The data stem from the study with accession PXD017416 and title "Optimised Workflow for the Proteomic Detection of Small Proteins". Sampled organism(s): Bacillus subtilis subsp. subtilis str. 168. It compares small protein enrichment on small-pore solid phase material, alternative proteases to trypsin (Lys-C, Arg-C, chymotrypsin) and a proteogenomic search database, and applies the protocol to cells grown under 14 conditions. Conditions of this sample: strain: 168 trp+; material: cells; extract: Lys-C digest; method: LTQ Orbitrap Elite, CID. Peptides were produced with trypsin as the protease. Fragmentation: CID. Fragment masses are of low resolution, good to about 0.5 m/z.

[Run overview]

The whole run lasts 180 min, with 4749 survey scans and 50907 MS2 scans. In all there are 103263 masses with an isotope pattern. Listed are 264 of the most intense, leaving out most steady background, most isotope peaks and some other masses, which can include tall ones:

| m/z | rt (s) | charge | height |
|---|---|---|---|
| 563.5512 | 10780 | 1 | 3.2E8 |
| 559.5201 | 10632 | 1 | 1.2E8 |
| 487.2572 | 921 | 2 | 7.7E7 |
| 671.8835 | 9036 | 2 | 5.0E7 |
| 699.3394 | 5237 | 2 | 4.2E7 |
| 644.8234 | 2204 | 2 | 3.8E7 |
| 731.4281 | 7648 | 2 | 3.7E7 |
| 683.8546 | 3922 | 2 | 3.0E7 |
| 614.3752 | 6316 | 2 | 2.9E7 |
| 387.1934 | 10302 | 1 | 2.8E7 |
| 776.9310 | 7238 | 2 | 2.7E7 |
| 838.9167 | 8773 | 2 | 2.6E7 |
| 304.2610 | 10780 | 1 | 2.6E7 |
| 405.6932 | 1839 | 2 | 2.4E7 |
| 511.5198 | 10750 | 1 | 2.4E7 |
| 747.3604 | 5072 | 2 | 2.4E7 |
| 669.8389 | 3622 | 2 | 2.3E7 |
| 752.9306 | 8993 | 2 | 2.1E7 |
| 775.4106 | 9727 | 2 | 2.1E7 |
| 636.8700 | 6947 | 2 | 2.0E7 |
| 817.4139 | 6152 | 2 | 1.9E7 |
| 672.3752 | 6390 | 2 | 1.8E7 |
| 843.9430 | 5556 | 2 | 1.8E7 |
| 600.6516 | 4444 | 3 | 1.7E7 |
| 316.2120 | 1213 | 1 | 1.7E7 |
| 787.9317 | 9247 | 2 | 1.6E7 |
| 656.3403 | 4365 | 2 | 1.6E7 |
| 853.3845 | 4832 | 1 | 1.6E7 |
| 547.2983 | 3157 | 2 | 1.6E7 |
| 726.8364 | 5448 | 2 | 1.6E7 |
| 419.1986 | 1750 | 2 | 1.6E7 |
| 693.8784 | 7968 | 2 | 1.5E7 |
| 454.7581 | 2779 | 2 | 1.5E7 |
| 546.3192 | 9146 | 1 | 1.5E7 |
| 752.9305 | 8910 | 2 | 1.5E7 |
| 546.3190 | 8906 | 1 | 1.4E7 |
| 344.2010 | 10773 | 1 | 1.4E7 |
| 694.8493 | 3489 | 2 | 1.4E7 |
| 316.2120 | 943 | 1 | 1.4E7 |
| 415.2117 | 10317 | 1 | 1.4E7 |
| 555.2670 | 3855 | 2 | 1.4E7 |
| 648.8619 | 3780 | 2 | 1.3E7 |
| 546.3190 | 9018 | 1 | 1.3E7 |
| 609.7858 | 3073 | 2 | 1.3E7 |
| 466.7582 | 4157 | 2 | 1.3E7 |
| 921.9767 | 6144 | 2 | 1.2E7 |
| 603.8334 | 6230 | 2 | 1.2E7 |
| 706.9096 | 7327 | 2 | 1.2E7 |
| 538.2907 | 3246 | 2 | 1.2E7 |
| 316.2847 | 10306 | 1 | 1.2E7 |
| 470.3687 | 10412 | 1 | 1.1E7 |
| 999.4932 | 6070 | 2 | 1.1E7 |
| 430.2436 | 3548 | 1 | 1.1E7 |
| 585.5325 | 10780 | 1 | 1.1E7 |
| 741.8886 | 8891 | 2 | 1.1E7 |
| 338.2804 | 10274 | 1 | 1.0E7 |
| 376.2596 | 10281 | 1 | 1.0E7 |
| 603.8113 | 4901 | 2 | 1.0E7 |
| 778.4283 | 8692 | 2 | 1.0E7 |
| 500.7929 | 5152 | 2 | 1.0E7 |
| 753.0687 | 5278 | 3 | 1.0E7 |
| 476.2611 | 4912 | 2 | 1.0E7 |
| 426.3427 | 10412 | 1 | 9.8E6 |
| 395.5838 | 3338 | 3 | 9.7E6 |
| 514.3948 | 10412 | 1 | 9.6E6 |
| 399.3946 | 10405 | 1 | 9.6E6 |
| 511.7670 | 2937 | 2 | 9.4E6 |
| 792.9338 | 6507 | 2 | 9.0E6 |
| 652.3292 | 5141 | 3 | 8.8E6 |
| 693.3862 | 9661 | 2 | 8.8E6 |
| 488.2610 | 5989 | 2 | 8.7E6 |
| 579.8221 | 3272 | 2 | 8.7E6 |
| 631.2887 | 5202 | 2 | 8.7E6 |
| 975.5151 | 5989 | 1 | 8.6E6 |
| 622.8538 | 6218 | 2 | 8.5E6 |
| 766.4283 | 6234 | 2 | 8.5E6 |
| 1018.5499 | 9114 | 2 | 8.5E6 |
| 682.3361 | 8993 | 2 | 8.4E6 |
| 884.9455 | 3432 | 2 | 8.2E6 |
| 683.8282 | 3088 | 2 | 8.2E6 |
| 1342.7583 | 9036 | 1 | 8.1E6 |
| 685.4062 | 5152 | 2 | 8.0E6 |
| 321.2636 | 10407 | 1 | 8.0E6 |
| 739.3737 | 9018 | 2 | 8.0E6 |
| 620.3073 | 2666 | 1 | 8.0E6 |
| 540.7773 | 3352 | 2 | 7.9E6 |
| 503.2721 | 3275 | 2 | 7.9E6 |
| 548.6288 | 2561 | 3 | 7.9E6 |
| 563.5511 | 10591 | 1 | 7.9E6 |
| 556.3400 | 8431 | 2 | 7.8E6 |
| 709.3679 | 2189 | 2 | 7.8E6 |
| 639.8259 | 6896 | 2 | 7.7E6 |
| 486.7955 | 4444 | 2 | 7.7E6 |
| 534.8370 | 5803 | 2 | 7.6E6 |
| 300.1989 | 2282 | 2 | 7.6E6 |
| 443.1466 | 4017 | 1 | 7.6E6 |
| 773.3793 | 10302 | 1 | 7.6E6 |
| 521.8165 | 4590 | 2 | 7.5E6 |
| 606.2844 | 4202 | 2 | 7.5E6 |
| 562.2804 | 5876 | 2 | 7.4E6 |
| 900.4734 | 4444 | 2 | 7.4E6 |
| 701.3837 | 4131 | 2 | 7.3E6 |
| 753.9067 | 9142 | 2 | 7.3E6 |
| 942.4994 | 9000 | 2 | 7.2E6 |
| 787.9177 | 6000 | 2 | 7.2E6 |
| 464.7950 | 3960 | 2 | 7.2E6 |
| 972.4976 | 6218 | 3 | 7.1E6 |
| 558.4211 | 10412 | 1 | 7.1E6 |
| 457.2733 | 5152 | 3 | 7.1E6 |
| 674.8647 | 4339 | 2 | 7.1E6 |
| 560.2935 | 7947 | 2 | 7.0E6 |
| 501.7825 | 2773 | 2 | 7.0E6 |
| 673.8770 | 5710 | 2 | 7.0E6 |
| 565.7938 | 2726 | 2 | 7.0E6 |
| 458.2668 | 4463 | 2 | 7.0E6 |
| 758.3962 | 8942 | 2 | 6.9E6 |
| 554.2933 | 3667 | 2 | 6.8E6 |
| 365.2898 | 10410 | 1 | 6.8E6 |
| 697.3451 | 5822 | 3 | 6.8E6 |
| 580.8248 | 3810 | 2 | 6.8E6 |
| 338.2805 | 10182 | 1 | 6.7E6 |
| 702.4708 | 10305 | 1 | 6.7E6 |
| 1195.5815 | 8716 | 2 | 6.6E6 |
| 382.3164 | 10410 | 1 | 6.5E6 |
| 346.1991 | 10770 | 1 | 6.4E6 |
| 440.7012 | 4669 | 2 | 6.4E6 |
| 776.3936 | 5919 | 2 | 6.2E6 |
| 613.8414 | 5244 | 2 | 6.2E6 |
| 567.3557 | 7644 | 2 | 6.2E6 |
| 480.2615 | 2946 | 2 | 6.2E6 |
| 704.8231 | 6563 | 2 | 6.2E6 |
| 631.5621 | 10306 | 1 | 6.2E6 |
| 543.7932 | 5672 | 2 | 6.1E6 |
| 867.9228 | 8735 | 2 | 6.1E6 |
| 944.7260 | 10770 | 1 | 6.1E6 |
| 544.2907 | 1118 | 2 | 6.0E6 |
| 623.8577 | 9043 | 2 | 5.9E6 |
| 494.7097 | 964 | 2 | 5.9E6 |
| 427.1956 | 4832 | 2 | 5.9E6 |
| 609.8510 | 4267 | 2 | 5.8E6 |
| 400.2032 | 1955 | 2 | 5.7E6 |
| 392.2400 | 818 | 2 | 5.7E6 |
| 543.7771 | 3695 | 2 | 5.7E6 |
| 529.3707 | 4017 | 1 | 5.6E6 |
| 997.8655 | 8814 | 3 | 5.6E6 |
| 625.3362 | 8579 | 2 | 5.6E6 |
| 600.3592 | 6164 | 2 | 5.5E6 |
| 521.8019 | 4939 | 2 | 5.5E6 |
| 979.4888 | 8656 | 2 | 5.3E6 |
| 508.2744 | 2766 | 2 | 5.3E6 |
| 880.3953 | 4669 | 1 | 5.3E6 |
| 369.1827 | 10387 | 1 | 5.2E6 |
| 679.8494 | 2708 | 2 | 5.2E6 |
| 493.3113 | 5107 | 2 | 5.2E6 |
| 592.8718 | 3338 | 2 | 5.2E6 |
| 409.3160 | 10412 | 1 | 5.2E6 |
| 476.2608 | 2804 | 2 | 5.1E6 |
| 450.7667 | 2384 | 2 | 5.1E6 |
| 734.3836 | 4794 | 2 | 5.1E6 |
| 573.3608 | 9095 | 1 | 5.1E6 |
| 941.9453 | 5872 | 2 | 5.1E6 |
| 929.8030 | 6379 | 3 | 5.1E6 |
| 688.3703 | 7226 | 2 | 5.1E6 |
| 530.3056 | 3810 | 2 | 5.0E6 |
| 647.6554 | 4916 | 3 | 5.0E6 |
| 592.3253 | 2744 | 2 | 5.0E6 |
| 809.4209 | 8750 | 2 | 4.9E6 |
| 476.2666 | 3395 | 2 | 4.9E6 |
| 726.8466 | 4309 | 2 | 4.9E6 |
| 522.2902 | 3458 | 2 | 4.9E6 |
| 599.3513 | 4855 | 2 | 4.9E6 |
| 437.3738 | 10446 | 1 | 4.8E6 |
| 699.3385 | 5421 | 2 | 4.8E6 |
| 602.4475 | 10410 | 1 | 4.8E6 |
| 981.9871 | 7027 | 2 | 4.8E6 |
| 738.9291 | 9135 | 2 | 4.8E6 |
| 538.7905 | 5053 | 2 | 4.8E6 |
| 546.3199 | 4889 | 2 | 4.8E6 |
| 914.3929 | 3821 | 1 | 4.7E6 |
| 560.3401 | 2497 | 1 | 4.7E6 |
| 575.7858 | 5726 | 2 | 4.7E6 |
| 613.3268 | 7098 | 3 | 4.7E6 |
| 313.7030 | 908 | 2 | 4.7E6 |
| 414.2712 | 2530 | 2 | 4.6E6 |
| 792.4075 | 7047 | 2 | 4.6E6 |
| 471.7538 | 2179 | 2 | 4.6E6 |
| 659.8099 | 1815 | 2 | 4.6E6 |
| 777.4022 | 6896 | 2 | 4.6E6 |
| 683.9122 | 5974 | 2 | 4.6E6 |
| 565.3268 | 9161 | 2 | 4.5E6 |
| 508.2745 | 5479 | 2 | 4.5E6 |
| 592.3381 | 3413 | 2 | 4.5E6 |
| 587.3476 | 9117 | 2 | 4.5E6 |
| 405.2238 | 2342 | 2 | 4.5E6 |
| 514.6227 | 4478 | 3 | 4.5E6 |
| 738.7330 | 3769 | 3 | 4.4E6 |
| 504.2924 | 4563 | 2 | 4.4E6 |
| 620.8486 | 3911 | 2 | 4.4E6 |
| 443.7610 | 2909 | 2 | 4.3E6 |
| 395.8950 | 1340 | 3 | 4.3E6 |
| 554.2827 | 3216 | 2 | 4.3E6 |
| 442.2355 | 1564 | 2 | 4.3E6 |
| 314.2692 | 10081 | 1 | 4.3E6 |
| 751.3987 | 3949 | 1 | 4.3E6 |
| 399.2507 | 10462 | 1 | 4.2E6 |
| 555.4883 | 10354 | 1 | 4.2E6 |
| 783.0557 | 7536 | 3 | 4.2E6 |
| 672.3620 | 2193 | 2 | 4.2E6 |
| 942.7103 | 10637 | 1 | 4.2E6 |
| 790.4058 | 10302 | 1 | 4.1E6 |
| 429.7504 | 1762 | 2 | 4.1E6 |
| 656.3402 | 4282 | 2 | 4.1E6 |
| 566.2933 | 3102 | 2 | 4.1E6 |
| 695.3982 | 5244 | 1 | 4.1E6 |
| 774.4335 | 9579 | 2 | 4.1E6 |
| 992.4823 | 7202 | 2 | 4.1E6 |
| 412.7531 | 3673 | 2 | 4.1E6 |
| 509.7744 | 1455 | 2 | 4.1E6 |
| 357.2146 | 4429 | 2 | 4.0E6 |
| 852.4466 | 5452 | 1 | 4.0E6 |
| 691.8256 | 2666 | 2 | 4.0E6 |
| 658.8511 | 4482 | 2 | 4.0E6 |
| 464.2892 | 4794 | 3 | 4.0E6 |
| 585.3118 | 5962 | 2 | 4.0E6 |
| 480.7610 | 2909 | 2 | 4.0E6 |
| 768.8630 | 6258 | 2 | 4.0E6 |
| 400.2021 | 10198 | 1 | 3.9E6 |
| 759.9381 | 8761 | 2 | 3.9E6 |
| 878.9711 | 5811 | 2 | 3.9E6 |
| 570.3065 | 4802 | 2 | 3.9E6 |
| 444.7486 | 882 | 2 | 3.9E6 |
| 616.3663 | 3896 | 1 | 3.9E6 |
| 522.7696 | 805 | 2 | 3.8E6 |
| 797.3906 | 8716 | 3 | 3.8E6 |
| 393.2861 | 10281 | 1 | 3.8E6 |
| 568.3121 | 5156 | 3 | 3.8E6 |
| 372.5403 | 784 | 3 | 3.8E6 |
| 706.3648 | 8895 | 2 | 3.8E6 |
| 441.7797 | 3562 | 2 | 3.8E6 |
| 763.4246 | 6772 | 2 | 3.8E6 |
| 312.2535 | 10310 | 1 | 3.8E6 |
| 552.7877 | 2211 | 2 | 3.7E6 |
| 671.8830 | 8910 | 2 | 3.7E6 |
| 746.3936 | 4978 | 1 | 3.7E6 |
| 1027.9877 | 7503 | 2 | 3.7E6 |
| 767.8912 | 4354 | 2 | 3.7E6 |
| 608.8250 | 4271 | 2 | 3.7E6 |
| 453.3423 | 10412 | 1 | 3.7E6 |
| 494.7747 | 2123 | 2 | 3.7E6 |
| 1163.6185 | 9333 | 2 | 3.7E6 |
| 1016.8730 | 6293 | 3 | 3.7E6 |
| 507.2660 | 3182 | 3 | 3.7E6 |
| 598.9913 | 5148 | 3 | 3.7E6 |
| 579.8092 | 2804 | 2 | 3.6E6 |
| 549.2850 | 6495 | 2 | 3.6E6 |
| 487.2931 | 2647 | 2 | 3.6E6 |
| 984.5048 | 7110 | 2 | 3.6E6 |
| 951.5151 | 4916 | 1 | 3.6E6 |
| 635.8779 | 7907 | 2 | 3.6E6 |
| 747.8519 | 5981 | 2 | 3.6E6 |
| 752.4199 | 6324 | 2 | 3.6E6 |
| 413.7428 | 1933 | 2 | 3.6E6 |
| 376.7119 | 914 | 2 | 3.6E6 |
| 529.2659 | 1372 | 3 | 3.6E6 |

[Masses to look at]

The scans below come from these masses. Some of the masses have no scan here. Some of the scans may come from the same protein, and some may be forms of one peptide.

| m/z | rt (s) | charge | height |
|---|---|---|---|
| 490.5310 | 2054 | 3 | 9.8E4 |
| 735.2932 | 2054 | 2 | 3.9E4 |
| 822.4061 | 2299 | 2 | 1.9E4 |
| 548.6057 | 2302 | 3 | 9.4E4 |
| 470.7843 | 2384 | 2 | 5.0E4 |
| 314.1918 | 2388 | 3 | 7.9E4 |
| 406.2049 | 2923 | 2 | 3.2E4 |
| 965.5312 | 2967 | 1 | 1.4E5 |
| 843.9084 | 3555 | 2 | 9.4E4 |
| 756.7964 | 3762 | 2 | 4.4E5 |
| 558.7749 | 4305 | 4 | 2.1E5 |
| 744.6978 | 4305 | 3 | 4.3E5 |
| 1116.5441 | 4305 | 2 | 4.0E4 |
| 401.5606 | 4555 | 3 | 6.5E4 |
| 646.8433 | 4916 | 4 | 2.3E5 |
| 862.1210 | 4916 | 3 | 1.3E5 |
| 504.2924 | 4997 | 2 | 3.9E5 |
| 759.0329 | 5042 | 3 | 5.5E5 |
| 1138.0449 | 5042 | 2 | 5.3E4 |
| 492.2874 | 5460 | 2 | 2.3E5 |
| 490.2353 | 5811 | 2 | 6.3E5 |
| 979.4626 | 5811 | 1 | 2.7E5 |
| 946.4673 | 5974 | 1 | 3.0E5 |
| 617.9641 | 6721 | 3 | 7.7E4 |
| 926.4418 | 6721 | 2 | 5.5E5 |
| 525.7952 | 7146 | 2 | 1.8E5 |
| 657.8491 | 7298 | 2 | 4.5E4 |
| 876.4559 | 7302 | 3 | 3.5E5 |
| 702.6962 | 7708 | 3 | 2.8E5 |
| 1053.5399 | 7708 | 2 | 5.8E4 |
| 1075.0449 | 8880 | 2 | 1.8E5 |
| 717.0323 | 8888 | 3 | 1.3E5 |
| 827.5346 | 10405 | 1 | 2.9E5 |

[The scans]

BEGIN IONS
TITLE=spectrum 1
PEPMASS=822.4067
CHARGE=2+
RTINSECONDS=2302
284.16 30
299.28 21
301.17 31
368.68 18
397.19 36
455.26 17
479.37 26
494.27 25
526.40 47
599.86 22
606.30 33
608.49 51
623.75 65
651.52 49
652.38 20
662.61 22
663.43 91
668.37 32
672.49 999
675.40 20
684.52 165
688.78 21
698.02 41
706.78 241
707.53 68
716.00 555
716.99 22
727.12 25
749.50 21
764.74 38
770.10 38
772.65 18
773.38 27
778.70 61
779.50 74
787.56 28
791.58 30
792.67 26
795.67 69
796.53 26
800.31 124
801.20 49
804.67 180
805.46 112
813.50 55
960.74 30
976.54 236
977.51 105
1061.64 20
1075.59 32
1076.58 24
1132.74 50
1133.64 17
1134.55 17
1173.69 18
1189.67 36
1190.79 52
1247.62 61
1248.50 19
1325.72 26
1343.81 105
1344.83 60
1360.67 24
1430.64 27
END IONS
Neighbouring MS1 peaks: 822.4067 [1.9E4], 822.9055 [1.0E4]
Ions assigned:
- b3, 301.17
- b6-H2O, 494.27
- y4, 526.40
- b8-NH3, 651.52
- b8-NH3 iso1, 652.38
- y13-H2O++, 663.43
- b8, 668.37
- y13++, 672.49
- y6, 684.52
- y14++, 716.00
- y8, 976.54
- y8 iso1, 977.51
- y9, 1075.59
- y9 iso1, 1076.58
- y10, 1132.74
- y10 iso1, 1133.64
- y11, 1189.67
- b13, 1247.62
- b13 iso1, 1248.50
- y13-H2O, 1325.72
- y13, 1343.81
- y13 iso1, 1344.83
- b14, 1360.67
Best match: VNSPGGGVYESAEIHK
ID confidence: very strong
Source protein: Putative signal peptide peptidase SppA (sppA, O34525)

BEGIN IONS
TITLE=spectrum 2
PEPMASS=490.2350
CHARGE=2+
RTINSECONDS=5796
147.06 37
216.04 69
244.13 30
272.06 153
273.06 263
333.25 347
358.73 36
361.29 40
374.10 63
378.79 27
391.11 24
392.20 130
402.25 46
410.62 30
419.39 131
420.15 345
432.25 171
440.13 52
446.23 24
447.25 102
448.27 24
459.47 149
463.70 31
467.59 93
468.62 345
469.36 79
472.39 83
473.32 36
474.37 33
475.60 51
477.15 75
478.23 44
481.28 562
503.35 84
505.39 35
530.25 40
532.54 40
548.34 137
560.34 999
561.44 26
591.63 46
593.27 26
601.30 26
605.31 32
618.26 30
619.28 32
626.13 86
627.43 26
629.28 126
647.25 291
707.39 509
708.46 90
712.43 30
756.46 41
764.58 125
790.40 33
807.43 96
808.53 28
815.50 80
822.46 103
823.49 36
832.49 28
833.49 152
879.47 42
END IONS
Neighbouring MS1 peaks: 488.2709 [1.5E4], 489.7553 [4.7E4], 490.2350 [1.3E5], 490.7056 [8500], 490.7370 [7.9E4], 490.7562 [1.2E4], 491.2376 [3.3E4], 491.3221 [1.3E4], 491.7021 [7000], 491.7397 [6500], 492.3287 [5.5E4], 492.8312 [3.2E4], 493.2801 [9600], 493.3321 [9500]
Ions assigned:
- y1, 147.06
- b2, 216.04
- b3, 273.06
- y2, 333.25
- a4, 392.20
- b4-H2O, 402.25
- b4, 420.15
- y3, 432.25
- b5, 477.15
- precursor-H2O++, 481.28
- y4, 503.35
- b6-H2O, 530.25
- b6, 548.34
- y5, 560.34
- y5 iso1, 561.44
- a7, 619.28
- b7-H2O, 629.28
- b7, 647.25
- y6, 707.39
- y6 iso1, 708.46
- y7, 764.58
- b8, 833.49
- y8, 879.47
Best match: (carb)-GDGFGAVWK
ID confidence: strong
Source protein: Protein hit (hit, O07513)

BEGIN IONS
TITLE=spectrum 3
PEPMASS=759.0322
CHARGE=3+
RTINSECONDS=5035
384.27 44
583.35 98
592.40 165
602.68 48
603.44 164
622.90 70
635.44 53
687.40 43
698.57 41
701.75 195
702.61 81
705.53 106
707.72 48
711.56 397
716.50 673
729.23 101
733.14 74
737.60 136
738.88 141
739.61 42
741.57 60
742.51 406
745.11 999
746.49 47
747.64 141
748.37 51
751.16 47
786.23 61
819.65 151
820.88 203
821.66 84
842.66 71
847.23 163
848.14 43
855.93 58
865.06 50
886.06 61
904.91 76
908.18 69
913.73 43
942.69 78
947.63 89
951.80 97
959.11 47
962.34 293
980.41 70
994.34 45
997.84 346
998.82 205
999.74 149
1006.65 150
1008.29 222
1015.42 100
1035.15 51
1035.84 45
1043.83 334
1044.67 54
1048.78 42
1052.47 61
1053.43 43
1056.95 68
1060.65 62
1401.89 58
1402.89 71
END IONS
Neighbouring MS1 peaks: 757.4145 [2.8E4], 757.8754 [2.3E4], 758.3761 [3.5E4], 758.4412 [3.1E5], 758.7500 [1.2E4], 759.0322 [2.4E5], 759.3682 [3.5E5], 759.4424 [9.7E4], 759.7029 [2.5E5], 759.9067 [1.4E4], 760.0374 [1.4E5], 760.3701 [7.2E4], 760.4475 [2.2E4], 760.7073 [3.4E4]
Ions assigned:
- b5, 583.35
- y6, 592.40
- y16+++, 603.44
- y13++, 701.75
- y7, 705.53
- b12++, 729.23
- b6, 746.49
- b13++, 786.23
- y8, 819.65
- b14++, 842.66
- y15++, 847.23
- b15++, 886.06
- y16++, 904.91
- y9, 947.63
- y17++, 962.34
- y18++, 997.84
- y10, 1060.65
- y13, 1401.89
Best match: (carb)-THADDYKPEDLQNISSSIAK
ID confidence: moderate
Source protein: Protein hit (hit, O07513), if the peptide is right

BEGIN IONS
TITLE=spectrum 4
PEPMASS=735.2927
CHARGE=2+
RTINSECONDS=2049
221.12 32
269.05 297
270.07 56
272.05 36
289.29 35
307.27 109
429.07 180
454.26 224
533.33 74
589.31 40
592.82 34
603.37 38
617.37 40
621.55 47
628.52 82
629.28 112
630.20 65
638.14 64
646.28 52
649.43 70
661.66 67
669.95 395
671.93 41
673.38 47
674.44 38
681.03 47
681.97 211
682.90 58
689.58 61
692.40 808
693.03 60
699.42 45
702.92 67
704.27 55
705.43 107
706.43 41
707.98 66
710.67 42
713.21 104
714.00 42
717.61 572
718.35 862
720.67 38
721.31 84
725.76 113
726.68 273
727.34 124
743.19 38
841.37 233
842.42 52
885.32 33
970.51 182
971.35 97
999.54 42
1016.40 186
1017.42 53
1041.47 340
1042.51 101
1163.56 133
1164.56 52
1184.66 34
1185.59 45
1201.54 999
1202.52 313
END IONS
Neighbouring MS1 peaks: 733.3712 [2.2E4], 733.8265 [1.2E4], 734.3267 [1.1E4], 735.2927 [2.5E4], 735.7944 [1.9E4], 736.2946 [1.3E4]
Ions assigned:
- b2, 269.05
- y2, 307.27
- b3, 429.07
- y3, 454.26
- b5, 629.28
- y10++, 669.95
- y5, 727.34
- b6, 743.19
- y6, 841.37
- y6 iso1, 842.42
- b7-H2O, 885.32
- y7, 970.51
- y7 iso1, 971.35
- b8, 1016.40
- b8 iso1, 1017.42
- y8, 1041.47
- y8 iso1, 1042.51
- b9, 1163.56
- b9 iso1, 1164.56
- y9, 1201.54
- y9 iso1, 1202.52
Best match: MHC(cam)AENC(cam)IFC(cam)K
ID confidence: very strong
Source protein: Protein hit (hit, O07513)

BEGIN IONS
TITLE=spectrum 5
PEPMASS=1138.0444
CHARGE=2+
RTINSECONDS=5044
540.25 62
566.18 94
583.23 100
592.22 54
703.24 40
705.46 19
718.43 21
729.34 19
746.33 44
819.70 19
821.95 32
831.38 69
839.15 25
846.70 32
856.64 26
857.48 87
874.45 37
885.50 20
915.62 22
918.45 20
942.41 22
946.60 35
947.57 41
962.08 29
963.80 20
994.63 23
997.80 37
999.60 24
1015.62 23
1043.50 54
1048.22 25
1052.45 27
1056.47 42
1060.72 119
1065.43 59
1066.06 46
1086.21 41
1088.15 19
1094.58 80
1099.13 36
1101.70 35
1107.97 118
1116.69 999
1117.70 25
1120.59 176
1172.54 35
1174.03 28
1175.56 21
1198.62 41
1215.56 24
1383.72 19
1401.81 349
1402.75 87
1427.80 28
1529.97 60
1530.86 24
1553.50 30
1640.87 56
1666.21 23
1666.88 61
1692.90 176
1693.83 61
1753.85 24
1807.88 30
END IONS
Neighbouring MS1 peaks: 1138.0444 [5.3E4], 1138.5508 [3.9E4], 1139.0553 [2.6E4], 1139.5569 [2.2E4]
Ions assigned:
- b5-NH3, 566.18
- b5, 583.23
- y7, 705.46
- a6, 718.43
- b6, 746.33
- b7-NH3, 857.48
- b7, 874.45
- y9, 947.57
- y17++, 962.08
- y10, 1060.72
- y19++, 1066.06
- b10-NH3, 1198.62
- b10, 1215.56
- y13-H2O, 1383.72
- y13, 1401.81
- y13 iso1, 1402.75
- y14, 1529.97
- y14 iso1, 1530.86
- b14-NH3, 1666.88
- y15, 1692.90
- y15 iso1, 1693.83
- b15-NH3, 1753.85
- y16, 1807.88
Best match: (carb)-THADDYKPEDLQNISSSIAK
ID confidence: strong
Source protein: Protein hit (hit, O07513)

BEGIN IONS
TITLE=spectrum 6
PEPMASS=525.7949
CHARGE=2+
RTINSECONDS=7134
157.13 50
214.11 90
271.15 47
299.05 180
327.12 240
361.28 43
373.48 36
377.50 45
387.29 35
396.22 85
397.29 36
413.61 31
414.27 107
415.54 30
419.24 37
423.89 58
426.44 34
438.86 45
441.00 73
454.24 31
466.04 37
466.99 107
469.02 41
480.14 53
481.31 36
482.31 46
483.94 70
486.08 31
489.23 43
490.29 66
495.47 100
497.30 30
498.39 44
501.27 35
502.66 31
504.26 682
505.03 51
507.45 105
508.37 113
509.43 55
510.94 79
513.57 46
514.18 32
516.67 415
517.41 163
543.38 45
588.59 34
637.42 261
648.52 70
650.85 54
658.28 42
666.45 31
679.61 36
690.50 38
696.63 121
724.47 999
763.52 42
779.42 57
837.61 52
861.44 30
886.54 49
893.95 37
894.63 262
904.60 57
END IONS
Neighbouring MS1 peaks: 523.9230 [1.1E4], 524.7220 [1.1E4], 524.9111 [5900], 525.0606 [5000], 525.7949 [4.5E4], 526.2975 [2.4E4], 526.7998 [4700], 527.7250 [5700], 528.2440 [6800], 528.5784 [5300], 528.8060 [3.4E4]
Ions assigned:
- b1, 157.13
- b2, 214.11
- a3, 299.05
- b3, 327.12
- y3, 361.28
- b4-H2O, 396.22
- b4, 414.27
- y4, 490.29
- precursor-H2O++, 516.67
- b5-H2O, 543.38
- y5, 637.42
- b6, 690.50
- y6, 724.47
- y7, 837.61
- b8-H2O, 886.54
- y8, 894.63
- b8, 904.60
Best match: (carb)-LGISFETIK
ID confidence: strong
Source protein: Putative signal peptide peptidase SppA (sppA, O34525)

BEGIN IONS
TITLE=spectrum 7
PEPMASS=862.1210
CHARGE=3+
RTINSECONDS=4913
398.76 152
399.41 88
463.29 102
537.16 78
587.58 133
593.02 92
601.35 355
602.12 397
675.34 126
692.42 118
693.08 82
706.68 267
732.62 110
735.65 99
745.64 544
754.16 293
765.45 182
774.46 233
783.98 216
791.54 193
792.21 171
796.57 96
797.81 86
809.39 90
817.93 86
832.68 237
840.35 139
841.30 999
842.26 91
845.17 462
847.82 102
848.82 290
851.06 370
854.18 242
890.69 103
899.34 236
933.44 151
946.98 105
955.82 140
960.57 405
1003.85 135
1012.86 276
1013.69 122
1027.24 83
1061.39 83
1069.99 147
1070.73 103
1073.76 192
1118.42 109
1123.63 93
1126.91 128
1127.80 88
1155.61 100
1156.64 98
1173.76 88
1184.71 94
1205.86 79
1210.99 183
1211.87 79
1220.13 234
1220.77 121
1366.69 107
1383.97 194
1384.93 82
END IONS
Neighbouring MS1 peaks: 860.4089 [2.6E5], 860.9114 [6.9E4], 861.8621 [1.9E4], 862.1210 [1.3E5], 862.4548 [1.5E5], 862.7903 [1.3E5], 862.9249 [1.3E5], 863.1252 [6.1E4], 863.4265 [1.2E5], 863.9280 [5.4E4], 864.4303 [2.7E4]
Ions assigned:
- b7++, 398.76
- b8++, 463.29
- b9++, 537.16
- y11++, 587.58
- b10++, 601.35
- y6, 675.34
- y13++, 692.42
- b12++, 706.68
- b14++, 791.54
- b7, 796.57
- b15++, 848.82
- b16++, 899.34
- b17++, 955.82
- b18++, 1012.86
- b19++, 1069.99
- b20++, 1126.91
- y11 or a10, 1173.76
Best match: IARAIRDEFEPIGLNTLNNNGEK
ID confidence: very strong
Source protein: Protein hit (hit, O07513)

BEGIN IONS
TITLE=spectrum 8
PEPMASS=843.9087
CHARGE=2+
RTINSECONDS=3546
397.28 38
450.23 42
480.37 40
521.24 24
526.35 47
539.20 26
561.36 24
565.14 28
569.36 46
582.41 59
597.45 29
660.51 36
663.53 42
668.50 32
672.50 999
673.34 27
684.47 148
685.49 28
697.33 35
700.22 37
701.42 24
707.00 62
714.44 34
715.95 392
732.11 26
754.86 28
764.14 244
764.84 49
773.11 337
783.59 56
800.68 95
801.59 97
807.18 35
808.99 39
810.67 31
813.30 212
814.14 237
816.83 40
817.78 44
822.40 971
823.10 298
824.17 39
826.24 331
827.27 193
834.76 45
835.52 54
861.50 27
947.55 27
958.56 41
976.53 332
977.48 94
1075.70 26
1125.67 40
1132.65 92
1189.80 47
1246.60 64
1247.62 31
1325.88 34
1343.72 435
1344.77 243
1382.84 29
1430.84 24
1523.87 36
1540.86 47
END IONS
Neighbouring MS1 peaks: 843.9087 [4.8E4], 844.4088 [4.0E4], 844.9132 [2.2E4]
Compared with scan 1, this peptide measures about 43.00 Da heavier. The peaks in common include that scan's y4, y6, y8, y9, y10, y13, y13++ and y14++.
Ions assigned:
- y3, 397.28
- b5-H2O, 480.37
- y4, 526.35
- y5, 597.45
- y13++, 672.50
- y6, 684.47
- y6 iso1, 685.49
- y14++, 715.95
- y15-H2O++, 764.14
- y15++, 773.11
- y7, 813.30
- y8-H2O, 958.56
- y8, 976.53
- y8 iso1, 977.48
- y9, 1075.70
- y10, 1132.65
- y12, 1246.60
- y12 iso1, 1247.62
- y13, 1343.72
- y13 iso1, 1344.77
- y14, 1430.84
- b15-NH3, 1523.87
- b15, 1540.86
Best match: (carb)-VNSPGGGVYESAEIHK
ID confidence: strong
Source protein: Putative signal peptide peptidase SppA (sppA, O34525)

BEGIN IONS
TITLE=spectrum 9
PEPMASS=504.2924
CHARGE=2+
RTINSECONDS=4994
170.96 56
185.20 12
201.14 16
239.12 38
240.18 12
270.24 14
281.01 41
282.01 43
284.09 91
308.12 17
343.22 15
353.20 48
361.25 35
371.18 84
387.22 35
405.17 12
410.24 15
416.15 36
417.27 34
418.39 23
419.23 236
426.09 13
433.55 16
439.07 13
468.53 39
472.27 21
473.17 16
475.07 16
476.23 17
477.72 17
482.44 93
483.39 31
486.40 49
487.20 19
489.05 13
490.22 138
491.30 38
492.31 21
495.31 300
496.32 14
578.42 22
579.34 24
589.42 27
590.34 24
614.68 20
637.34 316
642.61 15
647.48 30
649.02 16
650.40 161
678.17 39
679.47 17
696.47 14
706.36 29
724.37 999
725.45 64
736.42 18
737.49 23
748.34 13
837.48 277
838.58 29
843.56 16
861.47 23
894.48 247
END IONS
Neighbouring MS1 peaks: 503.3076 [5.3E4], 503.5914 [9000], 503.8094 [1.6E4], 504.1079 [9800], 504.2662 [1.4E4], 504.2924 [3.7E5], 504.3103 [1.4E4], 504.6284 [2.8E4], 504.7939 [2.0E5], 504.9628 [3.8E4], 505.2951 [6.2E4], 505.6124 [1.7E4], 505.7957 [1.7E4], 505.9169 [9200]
Relative to scan 6, the neutral mass is about 43.00 Da lighter. Shared peaks include that scan's y3, y4, y5, y6, y7 and y8. Moved by the same mass: that scan's b2 to 170.96, b3 to 284.09, b4 to 371.18, b8 to 861.47.
Ions assigned:
- b2, 170.96
- b3, 284.09
- b4-H2O, 353.20
- y3, 361.25
- b4, 371.18
- y7++, 419.23
- y4-H2O, 472.27
- y4, 490.22
- y4 iso1, 491.30
- precursor-H2O++, 495.31
- y5, 637.34
- y6-H2O, 706.36
- y6, 724.37
- y6 iso1, 725.45
- y7, 837.48
- y7 iso1, 838.58
- b8, 861.47
- y8, 894.48
Best match: LGISFETIK
ID confidence: very strong
Source protein: Putative signal peptide peptidase SppA (sppA, O34525)

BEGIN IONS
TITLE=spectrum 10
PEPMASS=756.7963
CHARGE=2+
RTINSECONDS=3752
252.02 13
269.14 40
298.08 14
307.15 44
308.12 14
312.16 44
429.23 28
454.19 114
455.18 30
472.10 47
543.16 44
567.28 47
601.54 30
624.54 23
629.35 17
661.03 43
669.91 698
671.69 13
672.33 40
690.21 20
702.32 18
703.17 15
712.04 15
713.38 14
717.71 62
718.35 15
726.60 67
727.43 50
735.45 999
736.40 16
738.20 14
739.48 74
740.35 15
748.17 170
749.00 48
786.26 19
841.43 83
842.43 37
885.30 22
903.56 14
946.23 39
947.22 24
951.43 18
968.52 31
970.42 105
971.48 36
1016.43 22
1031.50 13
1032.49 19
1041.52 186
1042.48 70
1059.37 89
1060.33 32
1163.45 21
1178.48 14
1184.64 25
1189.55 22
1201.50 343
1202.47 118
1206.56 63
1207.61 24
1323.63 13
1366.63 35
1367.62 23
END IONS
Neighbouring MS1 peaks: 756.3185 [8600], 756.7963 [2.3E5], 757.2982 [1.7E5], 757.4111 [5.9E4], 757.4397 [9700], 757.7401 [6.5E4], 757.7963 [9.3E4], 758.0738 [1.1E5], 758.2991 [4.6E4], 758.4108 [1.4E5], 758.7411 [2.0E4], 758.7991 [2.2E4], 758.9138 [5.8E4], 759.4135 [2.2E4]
Relative to scan 4, this peptide measures about 43.01 Da heavier. The peaks in common include scan 4's y2, y3, y6, y7, y8, y9 and y10++. Moved by the same mass: that scan's b2 to 312.16, b3 to 472.10, b5 to 672.33, b6 to 786.26, b8 to 1059.37.
Ions assigned:
- y2, 307.15
- b2, 312.16
- y3, 454.19
- y3 iso1, 455.18
- b3, 472.10
- b4, 543.16
- y4, 567.28
- y10++, 669.91
- b5, 672.33
- b6, 786.26
- y6, 841.43
- y6 iso1, 842.43
- b7, 946.23
- b7 iso1, 947.22
- y7, 970.42
- y7 iso1, 971.48
- y8, 1041.52
- b8, 1059.37
- b8 iso1, 1060.33
- b9-NH3, 1189.55
- y9, 1201.50
- y9 iso1, 1202.47
- b9, 1206.56
- b9 iso1, 1207.61
- b10, 1366.63
- b10 iso1, 1367.62
Best match: (carb)-MHC(cam)AENC(cam)IFC(cam)K
ID confidence: strong
Source protein: Protein hit (hit, O07513)

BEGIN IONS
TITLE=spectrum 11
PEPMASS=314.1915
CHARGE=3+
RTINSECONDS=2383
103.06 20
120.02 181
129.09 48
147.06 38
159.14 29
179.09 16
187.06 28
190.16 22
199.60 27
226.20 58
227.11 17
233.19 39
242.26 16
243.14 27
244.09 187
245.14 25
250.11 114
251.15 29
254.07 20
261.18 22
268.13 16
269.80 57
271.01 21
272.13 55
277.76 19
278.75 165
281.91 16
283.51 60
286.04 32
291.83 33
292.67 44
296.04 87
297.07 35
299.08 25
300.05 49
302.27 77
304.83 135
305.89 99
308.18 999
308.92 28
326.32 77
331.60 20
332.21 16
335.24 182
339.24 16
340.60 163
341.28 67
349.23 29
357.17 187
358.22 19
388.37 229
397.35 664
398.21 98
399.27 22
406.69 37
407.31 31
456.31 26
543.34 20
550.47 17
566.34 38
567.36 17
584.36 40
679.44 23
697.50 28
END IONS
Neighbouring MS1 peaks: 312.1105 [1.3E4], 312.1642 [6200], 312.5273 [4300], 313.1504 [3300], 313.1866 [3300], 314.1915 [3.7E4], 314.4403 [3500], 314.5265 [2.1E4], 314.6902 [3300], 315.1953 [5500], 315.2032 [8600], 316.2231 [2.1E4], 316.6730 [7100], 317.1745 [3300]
Ions assigned:
- immonium F, 120.02
- y1, 147.06
- a2, 233.19
- y2, 244.09
- b2, 261.18
- y5++, 272.13
- b5++, 292.67
- precursor-H2O+++, 308.18
- y6++ or b6-H2O++, 340.60
- b6++, 349.23
- y3, 357.17
- y3 iso1, 358.22
- y7-H2O++, 388.37
- y7++, 397.35
- y4, 456.31
- y5, 543.34
- b5, 584.36
- b6, 697.50
Best match: FIHSVLPK
ID confidence: very strong
Source protein: Ribulose-phosphate 3-epimerase (rpe, O34557)

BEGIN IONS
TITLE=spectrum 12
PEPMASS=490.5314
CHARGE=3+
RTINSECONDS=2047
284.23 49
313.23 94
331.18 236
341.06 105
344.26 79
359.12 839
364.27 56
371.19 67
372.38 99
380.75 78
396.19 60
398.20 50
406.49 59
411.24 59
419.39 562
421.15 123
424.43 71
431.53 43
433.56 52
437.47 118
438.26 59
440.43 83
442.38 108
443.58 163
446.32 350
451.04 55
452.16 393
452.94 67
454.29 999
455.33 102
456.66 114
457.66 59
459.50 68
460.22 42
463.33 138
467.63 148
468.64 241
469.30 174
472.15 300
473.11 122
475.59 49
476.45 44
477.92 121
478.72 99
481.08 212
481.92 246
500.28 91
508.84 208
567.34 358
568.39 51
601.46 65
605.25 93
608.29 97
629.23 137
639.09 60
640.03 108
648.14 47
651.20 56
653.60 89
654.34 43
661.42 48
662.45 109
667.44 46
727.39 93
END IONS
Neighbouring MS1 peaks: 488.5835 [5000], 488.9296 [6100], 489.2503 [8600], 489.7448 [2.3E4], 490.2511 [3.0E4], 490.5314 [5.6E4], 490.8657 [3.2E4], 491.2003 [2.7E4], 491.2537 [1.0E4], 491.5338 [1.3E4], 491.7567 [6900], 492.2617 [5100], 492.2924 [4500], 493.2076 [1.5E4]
Same neutral mass as scan 4, in a different charge state and at about the same time. Recurring here: scan 4's b5, y3 and y5.
Ions assigned:
- b6++, 372.38
- y6++, 421.15
- b7++, 452.16
- y3, 454.29
- y3 iso1, 455.33
- b4, 500.28
- b8++, 508.84
- y4, 567.34
- y4 iso1, 568.39
- y9++, 601.46
- b5, 629.23
- b10++, 662.45
- y5, 727.39
Best match: MHC(cam)AENC(cam)IFC(cam)K
ID confidence: very strong
Source protein: Protein hit (hit, O07513)

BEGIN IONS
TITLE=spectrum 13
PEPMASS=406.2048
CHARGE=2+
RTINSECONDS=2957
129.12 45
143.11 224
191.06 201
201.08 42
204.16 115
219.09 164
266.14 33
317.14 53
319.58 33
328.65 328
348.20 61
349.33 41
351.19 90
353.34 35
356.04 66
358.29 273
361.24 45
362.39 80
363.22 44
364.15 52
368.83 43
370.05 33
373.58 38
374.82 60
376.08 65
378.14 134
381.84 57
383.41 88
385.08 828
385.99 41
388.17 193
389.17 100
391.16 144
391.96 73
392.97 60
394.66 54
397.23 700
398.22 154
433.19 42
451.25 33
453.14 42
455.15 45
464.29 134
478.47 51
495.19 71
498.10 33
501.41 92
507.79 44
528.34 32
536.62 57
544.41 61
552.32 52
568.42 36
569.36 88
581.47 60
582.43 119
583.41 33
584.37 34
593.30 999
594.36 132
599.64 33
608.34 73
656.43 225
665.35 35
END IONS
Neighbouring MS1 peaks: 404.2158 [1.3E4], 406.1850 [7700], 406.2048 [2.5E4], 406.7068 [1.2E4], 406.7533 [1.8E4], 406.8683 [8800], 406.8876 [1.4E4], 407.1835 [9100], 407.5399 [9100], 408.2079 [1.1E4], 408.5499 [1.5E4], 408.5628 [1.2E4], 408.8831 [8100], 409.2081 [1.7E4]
Ions assigned:
- y1-H2O, 129.12
- a2, 191.06
- b2-H2O, 201.08
- y2, 204.16
- b2, 219.09
- y3, 317.14
- b3, 348.20
- precursor-H2O++, 397.23
- y4, 464.29
- b4, 495.19
- y5, 593.30
- y5 iso1, 594.36
- b5, 608.34
- b6, 665.35
Best match: SMEFIGK
ID confidence: strong
Source protein: Glycerol uptake operon antiterminator regulatory protein (glpP, P30300)

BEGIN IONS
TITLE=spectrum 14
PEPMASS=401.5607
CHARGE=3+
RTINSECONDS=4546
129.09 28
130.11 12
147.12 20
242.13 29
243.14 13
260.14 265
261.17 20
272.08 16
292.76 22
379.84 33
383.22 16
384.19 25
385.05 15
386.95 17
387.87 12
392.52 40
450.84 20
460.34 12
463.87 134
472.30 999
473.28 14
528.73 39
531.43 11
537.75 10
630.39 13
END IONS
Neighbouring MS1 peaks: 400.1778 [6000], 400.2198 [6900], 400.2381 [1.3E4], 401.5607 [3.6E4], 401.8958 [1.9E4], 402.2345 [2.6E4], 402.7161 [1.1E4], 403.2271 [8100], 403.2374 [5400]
Ions assigned:
- y1-H2O, 129.09
- y1, 147.12
- y2 or b2, 260.14
Best match: KMDPRALMLK
ID confidence: weak
Not ruled out: RNIFSTHSLK, very weak
Source protein: Citrate synthase (mmgD, A0A165AIV2), if the peptide is right

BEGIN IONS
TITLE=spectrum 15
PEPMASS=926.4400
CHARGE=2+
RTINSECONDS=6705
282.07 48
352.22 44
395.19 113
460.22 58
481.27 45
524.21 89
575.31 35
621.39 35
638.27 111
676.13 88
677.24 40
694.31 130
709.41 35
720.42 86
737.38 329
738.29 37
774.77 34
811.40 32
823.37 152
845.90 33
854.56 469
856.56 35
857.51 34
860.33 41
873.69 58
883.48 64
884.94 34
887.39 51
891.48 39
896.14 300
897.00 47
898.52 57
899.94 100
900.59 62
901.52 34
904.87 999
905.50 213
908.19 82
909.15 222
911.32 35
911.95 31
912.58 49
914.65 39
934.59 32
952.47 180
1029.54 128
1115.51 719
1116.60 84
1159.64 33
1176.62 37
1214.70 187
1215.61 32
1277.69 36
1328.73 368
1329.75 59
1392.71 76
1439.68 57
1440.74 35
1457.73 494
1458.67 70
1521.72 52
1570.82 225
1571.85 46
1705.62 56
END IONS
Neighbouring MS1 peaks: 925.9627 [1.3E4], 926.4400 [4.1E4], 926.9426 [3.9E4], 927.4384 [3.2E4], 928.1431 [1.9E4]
Ions assigned:
- b2, 282.07
- b3, 395.19
- y4, 460.22
- b4, 524.21
- y5, 575.31
- b5-NH3, 621.39
- b5, 638.27
- y6, 676.13
- y6 iso1, 677.24
- a6, 709.41
- b6-NH3, 720.42
- b6, 737.38
- b6 iso1, 738.29
- y7, 823.37
- y14++, 854.56
- b7-NH3, 883.48
- b7, 900.59
- b7 iso1, 901.52
- y8-H2O, 934.59
- y8, 952.47
- b8, 1029.54
- y9, 1115.51
- y9 iso1, 1116.60
- b9-NH3, 1159.64
- b9, 1176.62
- y10, 1214.70
- y10 iso1, 1215.61
- b10, 1277.69
- y11, 1328.73
- y11 iso1, 1329.75
- b11, 1392.71
- y12-H2O, 1439.68
- y12, 1457.73
- y12 iso1, 1458.67
- b12, 1521.72
- y13, 1570.82
- y13 iso1, 1571.85
- b14, 1705.62
Best match: (carb)-THIENVYEFTDELAK
ID confidence: strong
Source protein: Protein hit (hit, O07513)

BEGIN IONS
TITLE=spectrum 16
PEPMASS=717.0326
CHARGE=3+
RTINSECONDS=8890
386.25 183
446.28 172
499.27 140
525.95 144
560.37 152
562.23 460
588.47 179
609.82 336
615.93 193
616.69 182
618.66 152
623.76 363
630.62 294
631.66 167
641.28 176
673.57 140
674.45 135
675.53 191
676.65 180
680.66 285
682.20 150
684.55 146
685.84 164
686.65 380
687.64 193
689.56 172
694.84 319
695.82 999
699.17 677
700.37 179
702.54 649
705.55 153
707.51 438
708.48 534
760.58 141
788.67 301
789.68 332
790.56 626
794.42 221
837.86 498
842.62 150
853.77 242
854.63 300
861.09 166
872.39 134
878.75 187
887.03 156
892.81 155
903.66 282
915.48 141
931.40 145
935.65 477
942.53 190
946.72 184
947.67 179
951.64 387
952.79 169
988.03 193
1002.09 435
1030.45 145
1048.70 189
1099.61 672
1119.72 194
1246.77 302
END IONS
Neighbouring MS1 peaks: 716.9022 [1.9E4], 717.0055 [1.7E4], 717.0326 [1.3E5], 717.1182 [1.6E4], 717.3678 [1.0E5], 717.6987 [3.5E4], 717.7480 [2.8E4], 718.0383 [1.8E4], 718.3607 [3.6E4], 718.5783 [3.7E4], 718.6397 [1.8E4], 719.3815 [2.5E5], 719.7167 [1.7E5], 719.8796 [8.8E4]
Ions assigned:
- y9++, 525.95
- y5, 562.23
- b10++, 623.76
- y6, 675.53
- b11++, 680.66
- y7, 790.56
- b13++, 794.42
- b14++, 837.86
- y8, 903.66
- b7, 915.48
- b16-H2O++, 942.53
- b16++, 951.64
- b17++, 1002.09
- b9, 1099.61
- b10, 1246.77
Best match: (carb)-VYEDEHVLAFLDISQVTK
ID confidence: strong
Source protein: Protein hit (hit, O07513)

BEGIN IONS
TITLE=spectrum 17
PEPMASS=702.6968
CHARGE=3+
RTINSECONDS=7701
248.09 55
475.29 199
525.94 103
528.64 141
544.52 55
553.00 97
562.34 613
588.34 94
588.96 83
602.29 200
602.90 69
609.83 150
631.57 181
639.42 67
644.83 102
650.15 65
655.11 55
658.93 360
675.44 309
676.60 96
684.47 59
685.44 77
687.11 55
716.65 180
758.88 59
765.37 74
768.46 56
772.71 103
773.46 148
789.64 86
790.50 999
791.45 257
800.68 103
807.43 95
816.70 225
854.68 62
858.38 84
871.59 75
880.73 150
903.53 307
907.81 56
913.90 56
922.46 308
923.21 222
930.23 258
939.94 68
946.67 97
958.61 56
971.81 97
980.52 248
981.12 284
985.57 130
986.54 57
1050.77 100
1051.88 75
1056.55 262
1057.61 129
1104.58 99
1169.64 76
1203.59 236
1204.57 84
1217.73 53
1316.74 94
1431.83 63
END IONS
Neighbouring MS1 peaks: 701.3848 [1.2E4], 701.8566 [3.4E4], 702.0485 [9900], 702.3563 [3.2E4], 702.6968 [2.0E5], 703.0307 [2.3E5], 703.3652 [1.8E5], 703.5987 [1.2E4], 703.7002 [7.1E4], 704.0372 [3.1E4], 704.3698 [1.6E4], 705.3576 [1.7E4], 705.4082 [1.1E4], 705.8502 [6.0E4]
Against scan 16, the neutral mass is about 43.01 Da lighter. Shared peaks include scan 16's y5, y6, y7, y8 and y9++. Shifted by that mass, divided by the ion's charge: that scan's b9 to 1056.55, b10 to 1203.59, b10++ to 602.29, b11++ to 658.93, b14++ to 816.70.
Ions assigned:
- y2, 248.09
- y4, 475.29
- y9++, 525.94
- y5, 562.34
- b10++, 602.29
- b11++, 658.93
- y6, 675.44
- y6 iso1, 676.60
- b12++, 716.65
- y7, 790.50
- y7 iso1, 791.45
- y14++, 800.68
- b14-H2O++, 807.43
- b14++, 816.70
- y15++, 858.38
- b15-H2O++, 871.59
- b15++, 880.73
- y8, 903.53
- y16++, 922.46
- b16++, 930.23
- b17++, 980.52
- b8, 985.57
- b8 iso1, 986.54
- b9, 1056.55
- b9 iso1, 1057.61
- b10, 1203.59
- b10 iso1, 1204.57
- y11-NH3, 1217.73
- b11 or y12-NH3, 1316.74
- b12, 1431.83
Best match: VYEDEHVLAFLDISQVTK
ID confidence: very strong
Source protein: Protein hit (hit, O07513)

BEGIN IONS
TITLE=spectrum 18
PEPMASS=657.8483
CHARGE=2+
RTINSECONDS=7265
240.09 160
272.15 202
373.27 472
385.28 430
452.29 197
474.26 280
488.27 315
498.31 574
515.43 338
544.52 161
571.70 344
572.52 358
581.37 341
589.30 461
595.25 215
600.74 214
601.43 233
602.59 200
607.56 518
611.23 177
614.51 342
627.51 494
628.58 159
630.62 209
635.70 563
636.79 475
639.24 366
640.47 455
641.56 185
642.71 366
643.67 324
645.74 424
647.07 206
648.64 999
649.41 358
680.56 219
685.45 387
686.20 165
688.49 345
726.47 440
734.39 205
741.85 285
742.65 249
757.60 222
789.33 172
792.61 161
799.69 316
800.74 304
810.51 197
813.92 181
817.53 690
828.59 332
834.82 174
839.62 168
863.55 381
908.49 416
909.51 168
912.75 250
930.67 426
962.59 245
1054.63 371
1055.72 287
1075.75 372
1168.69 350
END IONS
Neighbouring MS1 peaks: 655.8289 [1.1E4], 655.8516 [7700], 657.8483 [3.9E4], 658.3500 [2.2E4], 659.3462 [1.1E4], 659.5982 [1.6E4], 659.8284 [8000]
Ions assigned:
- b2, 272.15
- b3, 385.28
- y5, 474.26
- b4, 498.31
- y6, 589.30
- b5, 627.51
- b5 iso1, 628.58
- precursor-H2O++, 648.64
- y7, 688.49
- b6, 726.47
- y8, 817.53
- y9, 930.67
- b10, 1054.63
- b10 iso1, 1055.72
- b11, 1168.69
Best match: (carb)-DLLIEVDGGVNK
ID confidence: strong
Source protein: Ribulose-phosphate 3-epimerase (rpe, O34557)

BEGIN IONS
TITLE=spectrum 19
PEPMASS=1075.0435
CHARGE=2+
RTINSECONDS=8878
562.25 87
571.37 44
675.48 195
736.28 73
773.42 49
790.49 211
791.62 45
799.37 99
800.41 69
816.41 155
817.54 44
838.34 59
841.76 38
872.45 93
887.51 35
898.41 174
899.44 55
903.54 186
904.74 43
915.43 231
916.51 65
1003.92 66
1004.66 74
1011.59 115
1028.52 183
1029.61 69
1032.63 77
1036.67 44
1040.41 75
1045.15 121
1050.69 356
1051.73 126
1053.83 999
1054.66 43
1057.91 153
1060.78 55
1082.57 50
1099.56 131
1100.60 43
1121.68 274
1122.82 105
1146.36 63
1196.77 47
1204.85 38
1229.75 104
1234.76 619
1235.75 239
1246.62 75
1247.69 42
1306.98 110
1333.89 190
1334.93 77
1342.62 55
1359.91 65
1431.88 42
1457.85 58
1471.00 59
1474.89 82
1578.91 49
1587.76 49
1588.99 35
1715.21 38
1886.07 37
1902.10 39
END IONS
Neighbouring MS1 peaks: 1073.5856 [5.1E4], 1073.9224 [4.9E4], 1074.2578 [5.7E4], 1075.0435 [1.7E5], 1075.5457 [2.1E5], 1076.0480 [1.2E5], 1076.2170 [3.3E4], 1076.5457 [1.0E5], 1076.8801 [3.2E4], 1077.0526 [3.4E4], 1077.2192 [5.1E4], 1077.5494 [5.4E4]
Same neutral mass as scan 16, at another charge and at about the same time. The peaks in common include that scan's b7, b9, b10, y5, y6, y7 and y8.
Ions assigned:
- y5, 562.25
- y6, 675.48
- y7-NH3, 773.42
- y7, 790.49
- y7 iso1, 791.62
- b6-NH3, 799.37
- b6, 816.41
- b6 iso1, 817.54
- a7, 887.51
- b7-NH3, 898.41
- b7-NH3 iso1, 899.44
- y8, 903.54
- b7, 915.43
- b7 iso1, 916.51
- b8, 1028.52
- b8 iso1, 1029.61
- y9-H2O, 1032.63
- y9, 1050.69
- y9 iso1, 1051.73
- b9-NH3, 1082.57
- b9, 1099.56
- b9 iso1, 1100.60
- y10, 1121.68
- y10 iso1, 1122.82
- y11, 1234.76
- y11 iso1, 1235.75
- b10, 1246.62
- b10 iso1, 1247.69
- y12, 1333.89
- y12 iso1, 1334.93
- y13, 1471.00
- b12, 1474.89
- b13, 1587.76
- b16, 1902.10
Best match: (carb)-VYEDEHVLAFLDISQVTK
ID confidence: moderate
Source protein: Protein hit (hit, O07513), if the peptide is right

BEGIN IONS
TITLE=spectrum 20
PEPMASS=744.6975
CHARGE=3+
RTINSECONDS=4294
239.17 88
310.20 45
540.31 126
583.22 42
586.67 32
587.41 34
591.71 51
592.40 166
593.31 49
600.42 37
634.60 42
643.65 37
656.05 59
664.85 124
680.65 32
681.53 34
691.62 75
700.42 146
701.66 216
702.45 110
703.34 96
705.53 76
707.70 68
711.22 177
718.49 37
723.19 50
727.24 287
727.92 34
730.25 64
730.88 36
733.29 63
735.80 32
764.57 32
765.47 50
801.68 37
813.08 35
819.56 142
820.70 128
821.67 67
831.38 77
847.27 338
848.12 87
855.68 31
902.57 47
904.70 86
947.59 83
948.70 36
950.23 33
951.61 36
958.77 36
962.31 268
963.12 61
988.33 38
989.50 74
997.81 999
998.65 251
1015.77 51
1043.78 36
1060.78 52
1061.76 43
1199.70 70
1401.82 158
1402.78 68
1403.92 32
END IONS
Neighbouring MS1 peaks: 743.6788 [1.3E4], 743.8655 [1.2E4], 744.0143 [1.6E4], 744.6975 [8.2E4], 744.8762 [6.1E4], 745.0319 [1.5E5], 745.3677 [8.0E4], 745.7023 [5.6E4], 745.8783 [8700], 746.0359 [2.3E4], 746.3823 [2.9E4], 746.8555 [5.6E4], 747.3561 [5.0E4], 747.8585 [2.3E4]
Against scan 5, this peptide measures about 43.00 Da lighter. Recurring here: that scan's y7, y9, y10, y13 and y17++. Shifted by that mass: scan 5's b5 to 540.31, b7 to 831.38.
Ions assigned:
- b2, 239.17
- b3, 310.20
- b5, 540.31
- y6, 592.40
- y6 iso1, 593.31
- y13++, 701.66
- y7, 705.53
- y19+++, 711.22
- b13++, 764.57
- y14++, 765.47
- y8, 819.56
- b7, 831.38
- y15++, 847.27
- y16++, 904.70
- y9, 947.59
- y9 iso1, 948.70
- b17++, 951.61
- y17++, 962.31
- y18++, 997.81
- y10, 1060.78
- y10 iso1, 1061.76
- y13, 1401.82
- y13 iso1, 1402.78
Best match: THADDYKPEDLQNISSSIAK
ID confidence: very strong
Source protein: Protein hit (hit, O07513)

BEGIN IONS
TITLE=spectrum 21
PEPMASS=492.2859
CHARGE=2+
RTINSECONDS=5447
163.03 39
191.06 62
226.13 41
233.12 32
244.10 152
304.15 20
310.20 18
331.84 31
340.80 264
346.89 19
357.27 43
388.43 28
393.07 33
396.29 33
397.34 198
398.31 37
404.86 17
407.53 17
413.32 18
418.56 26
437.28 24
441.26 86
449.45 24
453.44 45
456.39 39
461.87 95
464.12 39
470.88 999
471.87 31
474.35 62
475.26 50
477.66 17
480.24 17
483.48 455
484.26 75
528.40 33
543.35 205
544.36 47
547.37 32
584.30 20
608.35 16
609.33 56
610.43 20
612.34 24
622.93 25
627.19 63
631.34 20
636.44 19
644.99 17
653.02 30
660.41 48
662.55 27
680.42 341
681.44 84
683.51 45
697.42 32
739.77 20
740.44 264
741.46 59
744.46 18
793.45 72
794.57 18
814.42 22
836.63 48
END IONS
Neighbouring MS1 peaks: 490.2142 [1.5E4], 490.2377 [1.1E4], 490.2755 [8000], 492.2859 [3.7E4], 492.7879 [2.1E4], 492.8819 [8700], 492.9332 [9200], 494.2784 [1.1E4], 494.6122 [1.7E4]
Against scan 11, this peptide measures about 43.00 Da heavier. Recurring here: scan 11's y2, y3, y4, y5 and y7++. Shifted by that mass: that scan's b2 to 304.15, b6 to 740.44.
Ions assigned:
- a1, 163.03
- b1, 191.06
- y2-H2O, 226.13
- y2, 244.10
- b2, 304.15
- y6++, 340.80
- y3, 357.27
- y7++, 397.34
- b3, 441.26
- y4, 456.39
- precursor-H2O++, 483.48
- b4, 528.40
- y5, 543.35
- y5 iso1, 544.36
- b5-H2O, 609.33
- b5-H2O iso1, 610.43
- y6, 680.42
- y6 iso1, 681.44
- b6, 740.44
- b6 iso1, 741.46
- y7, 793.45
- y7 iso1, 794.57
Best match: (carb)-FIHSVLPK
ID confidence: strong
Source protein: Ribulose-phosphate 3-epimerase (rpe, O34557)

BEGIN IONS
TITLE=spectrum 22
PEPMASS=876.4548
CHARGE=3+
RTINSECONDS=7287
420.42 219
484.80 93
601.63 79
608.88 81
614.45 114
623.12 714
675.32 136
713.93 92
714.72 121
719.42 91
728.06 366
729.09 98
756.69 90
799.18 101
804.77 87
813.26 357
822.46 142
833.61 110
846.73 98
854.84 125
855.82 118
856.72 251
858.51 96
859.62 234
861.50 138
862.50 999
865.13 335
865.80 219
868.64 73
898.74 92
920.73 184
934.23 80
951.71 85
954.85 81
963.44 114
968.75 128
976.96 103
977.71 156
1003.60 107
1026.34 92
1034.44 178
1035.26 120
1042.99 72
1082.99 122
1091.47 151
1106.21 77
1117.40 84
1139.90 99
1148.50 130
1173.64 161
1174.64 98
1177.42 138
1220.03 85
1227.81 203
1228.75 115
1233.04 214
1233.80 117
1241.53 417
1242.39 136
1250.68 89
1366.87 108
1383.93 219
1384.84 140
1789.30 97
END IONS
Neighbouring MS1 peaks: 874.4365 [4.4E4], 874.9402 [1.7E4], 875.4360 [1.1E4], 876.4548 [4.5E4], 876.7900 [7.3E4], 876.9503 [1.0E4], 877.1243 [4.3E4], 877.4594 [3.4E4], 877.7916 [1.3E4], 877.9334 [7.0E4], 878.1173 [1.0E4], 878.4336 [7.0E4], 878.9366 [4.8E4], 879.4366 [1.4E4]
Compared with scan 7, this peptide measures about 43.00 Da heavier. Recurring here: that scan's y6. Moved by the same mass, divided by the ion's charge: that scan's b7++ to 420.42, b8++ to 484.80, b10++ to 623.12, b14++ to 813.26, b16++ to 920.73.
Ions assigned:
- b7++, 420.42
- b8++, 484.80
- b10++, 623.12
- y6, 675.32
- b12++ or b19+++, 728.06
- b13++, 756.69
- b14++, 813.26
- b16++, 920.73
- b17++, 976.96
- y9, 1003.60
- b18++, 1034.44
- b19++, 1091.47
- b20++, 1148.50
- y11, 1173.64
- y11 iso1, 1174.64
- b22++, 1241.53
- y13, 1383.93
- y13 iso1, 1384.84
Best match: (carb)-IARAIRDEFEPIGLNTLNNNGEK
ID confidence: moderate
Source protein: Protein hit (hit, O07513), if the peptide is right

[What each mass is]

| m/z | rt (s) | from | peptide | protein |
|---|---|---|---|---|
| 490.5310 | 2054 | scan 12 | MHC(cam)AENC(cam)IFC(cam)K | hit |
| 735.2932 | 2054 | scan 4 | MHC(cam)AENC(cam)IFC(cam)K | hit |
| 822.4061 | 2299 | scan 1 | VNSPGGGVYESAEIHK | sppA |
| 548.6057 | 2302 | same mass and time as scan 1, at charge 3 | VNSPGGGVYESAEIHK | sppA |
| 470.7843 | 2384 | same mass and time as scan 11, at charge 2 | FIHSVLPK | rpe |
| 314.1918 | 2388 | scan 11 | FIHSVLPK | rpe |
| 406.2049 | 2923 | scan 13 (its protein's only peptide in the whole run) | SMEFIGK | glpP (rests on one peptide) |
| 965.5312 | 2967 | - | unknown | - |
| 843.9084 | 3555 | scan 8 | (carb)-VNSPGGGVYESAEIHK | sppA |
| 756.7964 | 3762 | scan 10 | (carb)-MHC(cam)AENC(cam)IFC(cam)K | hit |
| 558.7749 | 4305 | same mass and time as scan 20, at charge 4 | THADDYKPEDLQNISSSIAK | hit |
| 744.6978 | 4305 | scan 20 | THADDYKPEDLQNISSSIAK | hit |
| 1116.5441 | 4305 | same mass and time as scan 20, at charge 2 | THADDYKPEDLQNISSSIAK | hit |
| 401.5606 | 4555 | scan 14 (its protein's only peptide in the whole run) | KMDPRALMLK (uncertain) | mmgD, if the peptide is right (rests on one peptide) |
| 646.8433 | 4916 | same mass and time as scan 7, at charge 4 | IARAIRDEFEPIGLNTLNNNGEK | hit |
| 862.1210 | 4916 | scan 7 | IARAIRDEFEPIGLNTLNNNGEK | hit |
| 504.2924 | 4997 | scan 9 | LGISFETIK | sppA |
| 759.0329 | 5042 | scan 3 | (carb)-THADDYKPEDLQNISSSIAK (uncertain) | hit, if the peptide is right |
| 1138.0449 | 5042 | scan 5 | (carb)-THADDYKPEDLQNISSSIAK | hit |
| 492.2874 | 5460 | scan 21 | (carb)-FIHSVLPK | rpe |
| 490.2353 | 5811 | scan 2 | (carb)-GDGFGAVWK | hit |
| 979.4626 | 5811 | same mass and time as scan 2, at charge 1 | (carb)-GDGFGAVWK | hit |
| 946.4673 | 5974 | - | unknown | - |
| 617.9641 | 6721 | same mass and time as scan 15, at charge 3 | (carb)-THIENVYEFTDELAK | hit |
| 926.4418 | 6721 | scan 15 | (carb)-THIENVYEFTDELAK | hit |
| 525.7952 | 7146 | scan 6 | (carb)-LGISFETIK | sppA |
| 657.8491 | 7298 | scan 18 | (carb)-DLLIEVDGGVNK | rpe |
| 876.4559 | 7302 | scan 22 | (carb)-IARAIRDEFEPIGLNTLNNNGEK (uncertain) | hit, if the peptide is right |
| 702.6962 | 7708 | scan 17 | VYEDEHVLAFLDISQVTK | hit |
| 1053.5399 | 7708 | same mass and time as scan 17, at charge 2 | VYEDEHVLAFLDISQVTK | hit |
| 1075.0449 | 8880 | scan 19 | (carb)-VYEDEHVLAFLDISQVTK (uncertain) | hit, if the peptide is right |
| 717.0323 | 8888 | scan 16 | (carb)-VYEDEHVLAFLDISQVTK | hit |
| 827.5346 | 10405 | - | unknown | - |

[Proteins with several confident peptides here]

- Scans 1, 6, 8 and 9: 2 peptides of Putative signal peptide peptidase SppA (sppA, O34525). These scans cover residues 109-124 and 186-194 of its 335 residues.
- Scans 2, 4, 5, 7, 10, 12, 15, 16, 17 and 20: 6 peptides of Protein hit (hit, O07513). These scans cover residues 1-11, 22-39, 48-62, 71-93 and 112-140 of its 145 residues. Scans 3, 19 and 22 may belong here too.
- Scans 11, 18 and 21: 2 peptides of Ribulose-phosphate 3-epimerase (rpe, O34557). These scans cover residues 147-154 and 169-180 of its 217 residues.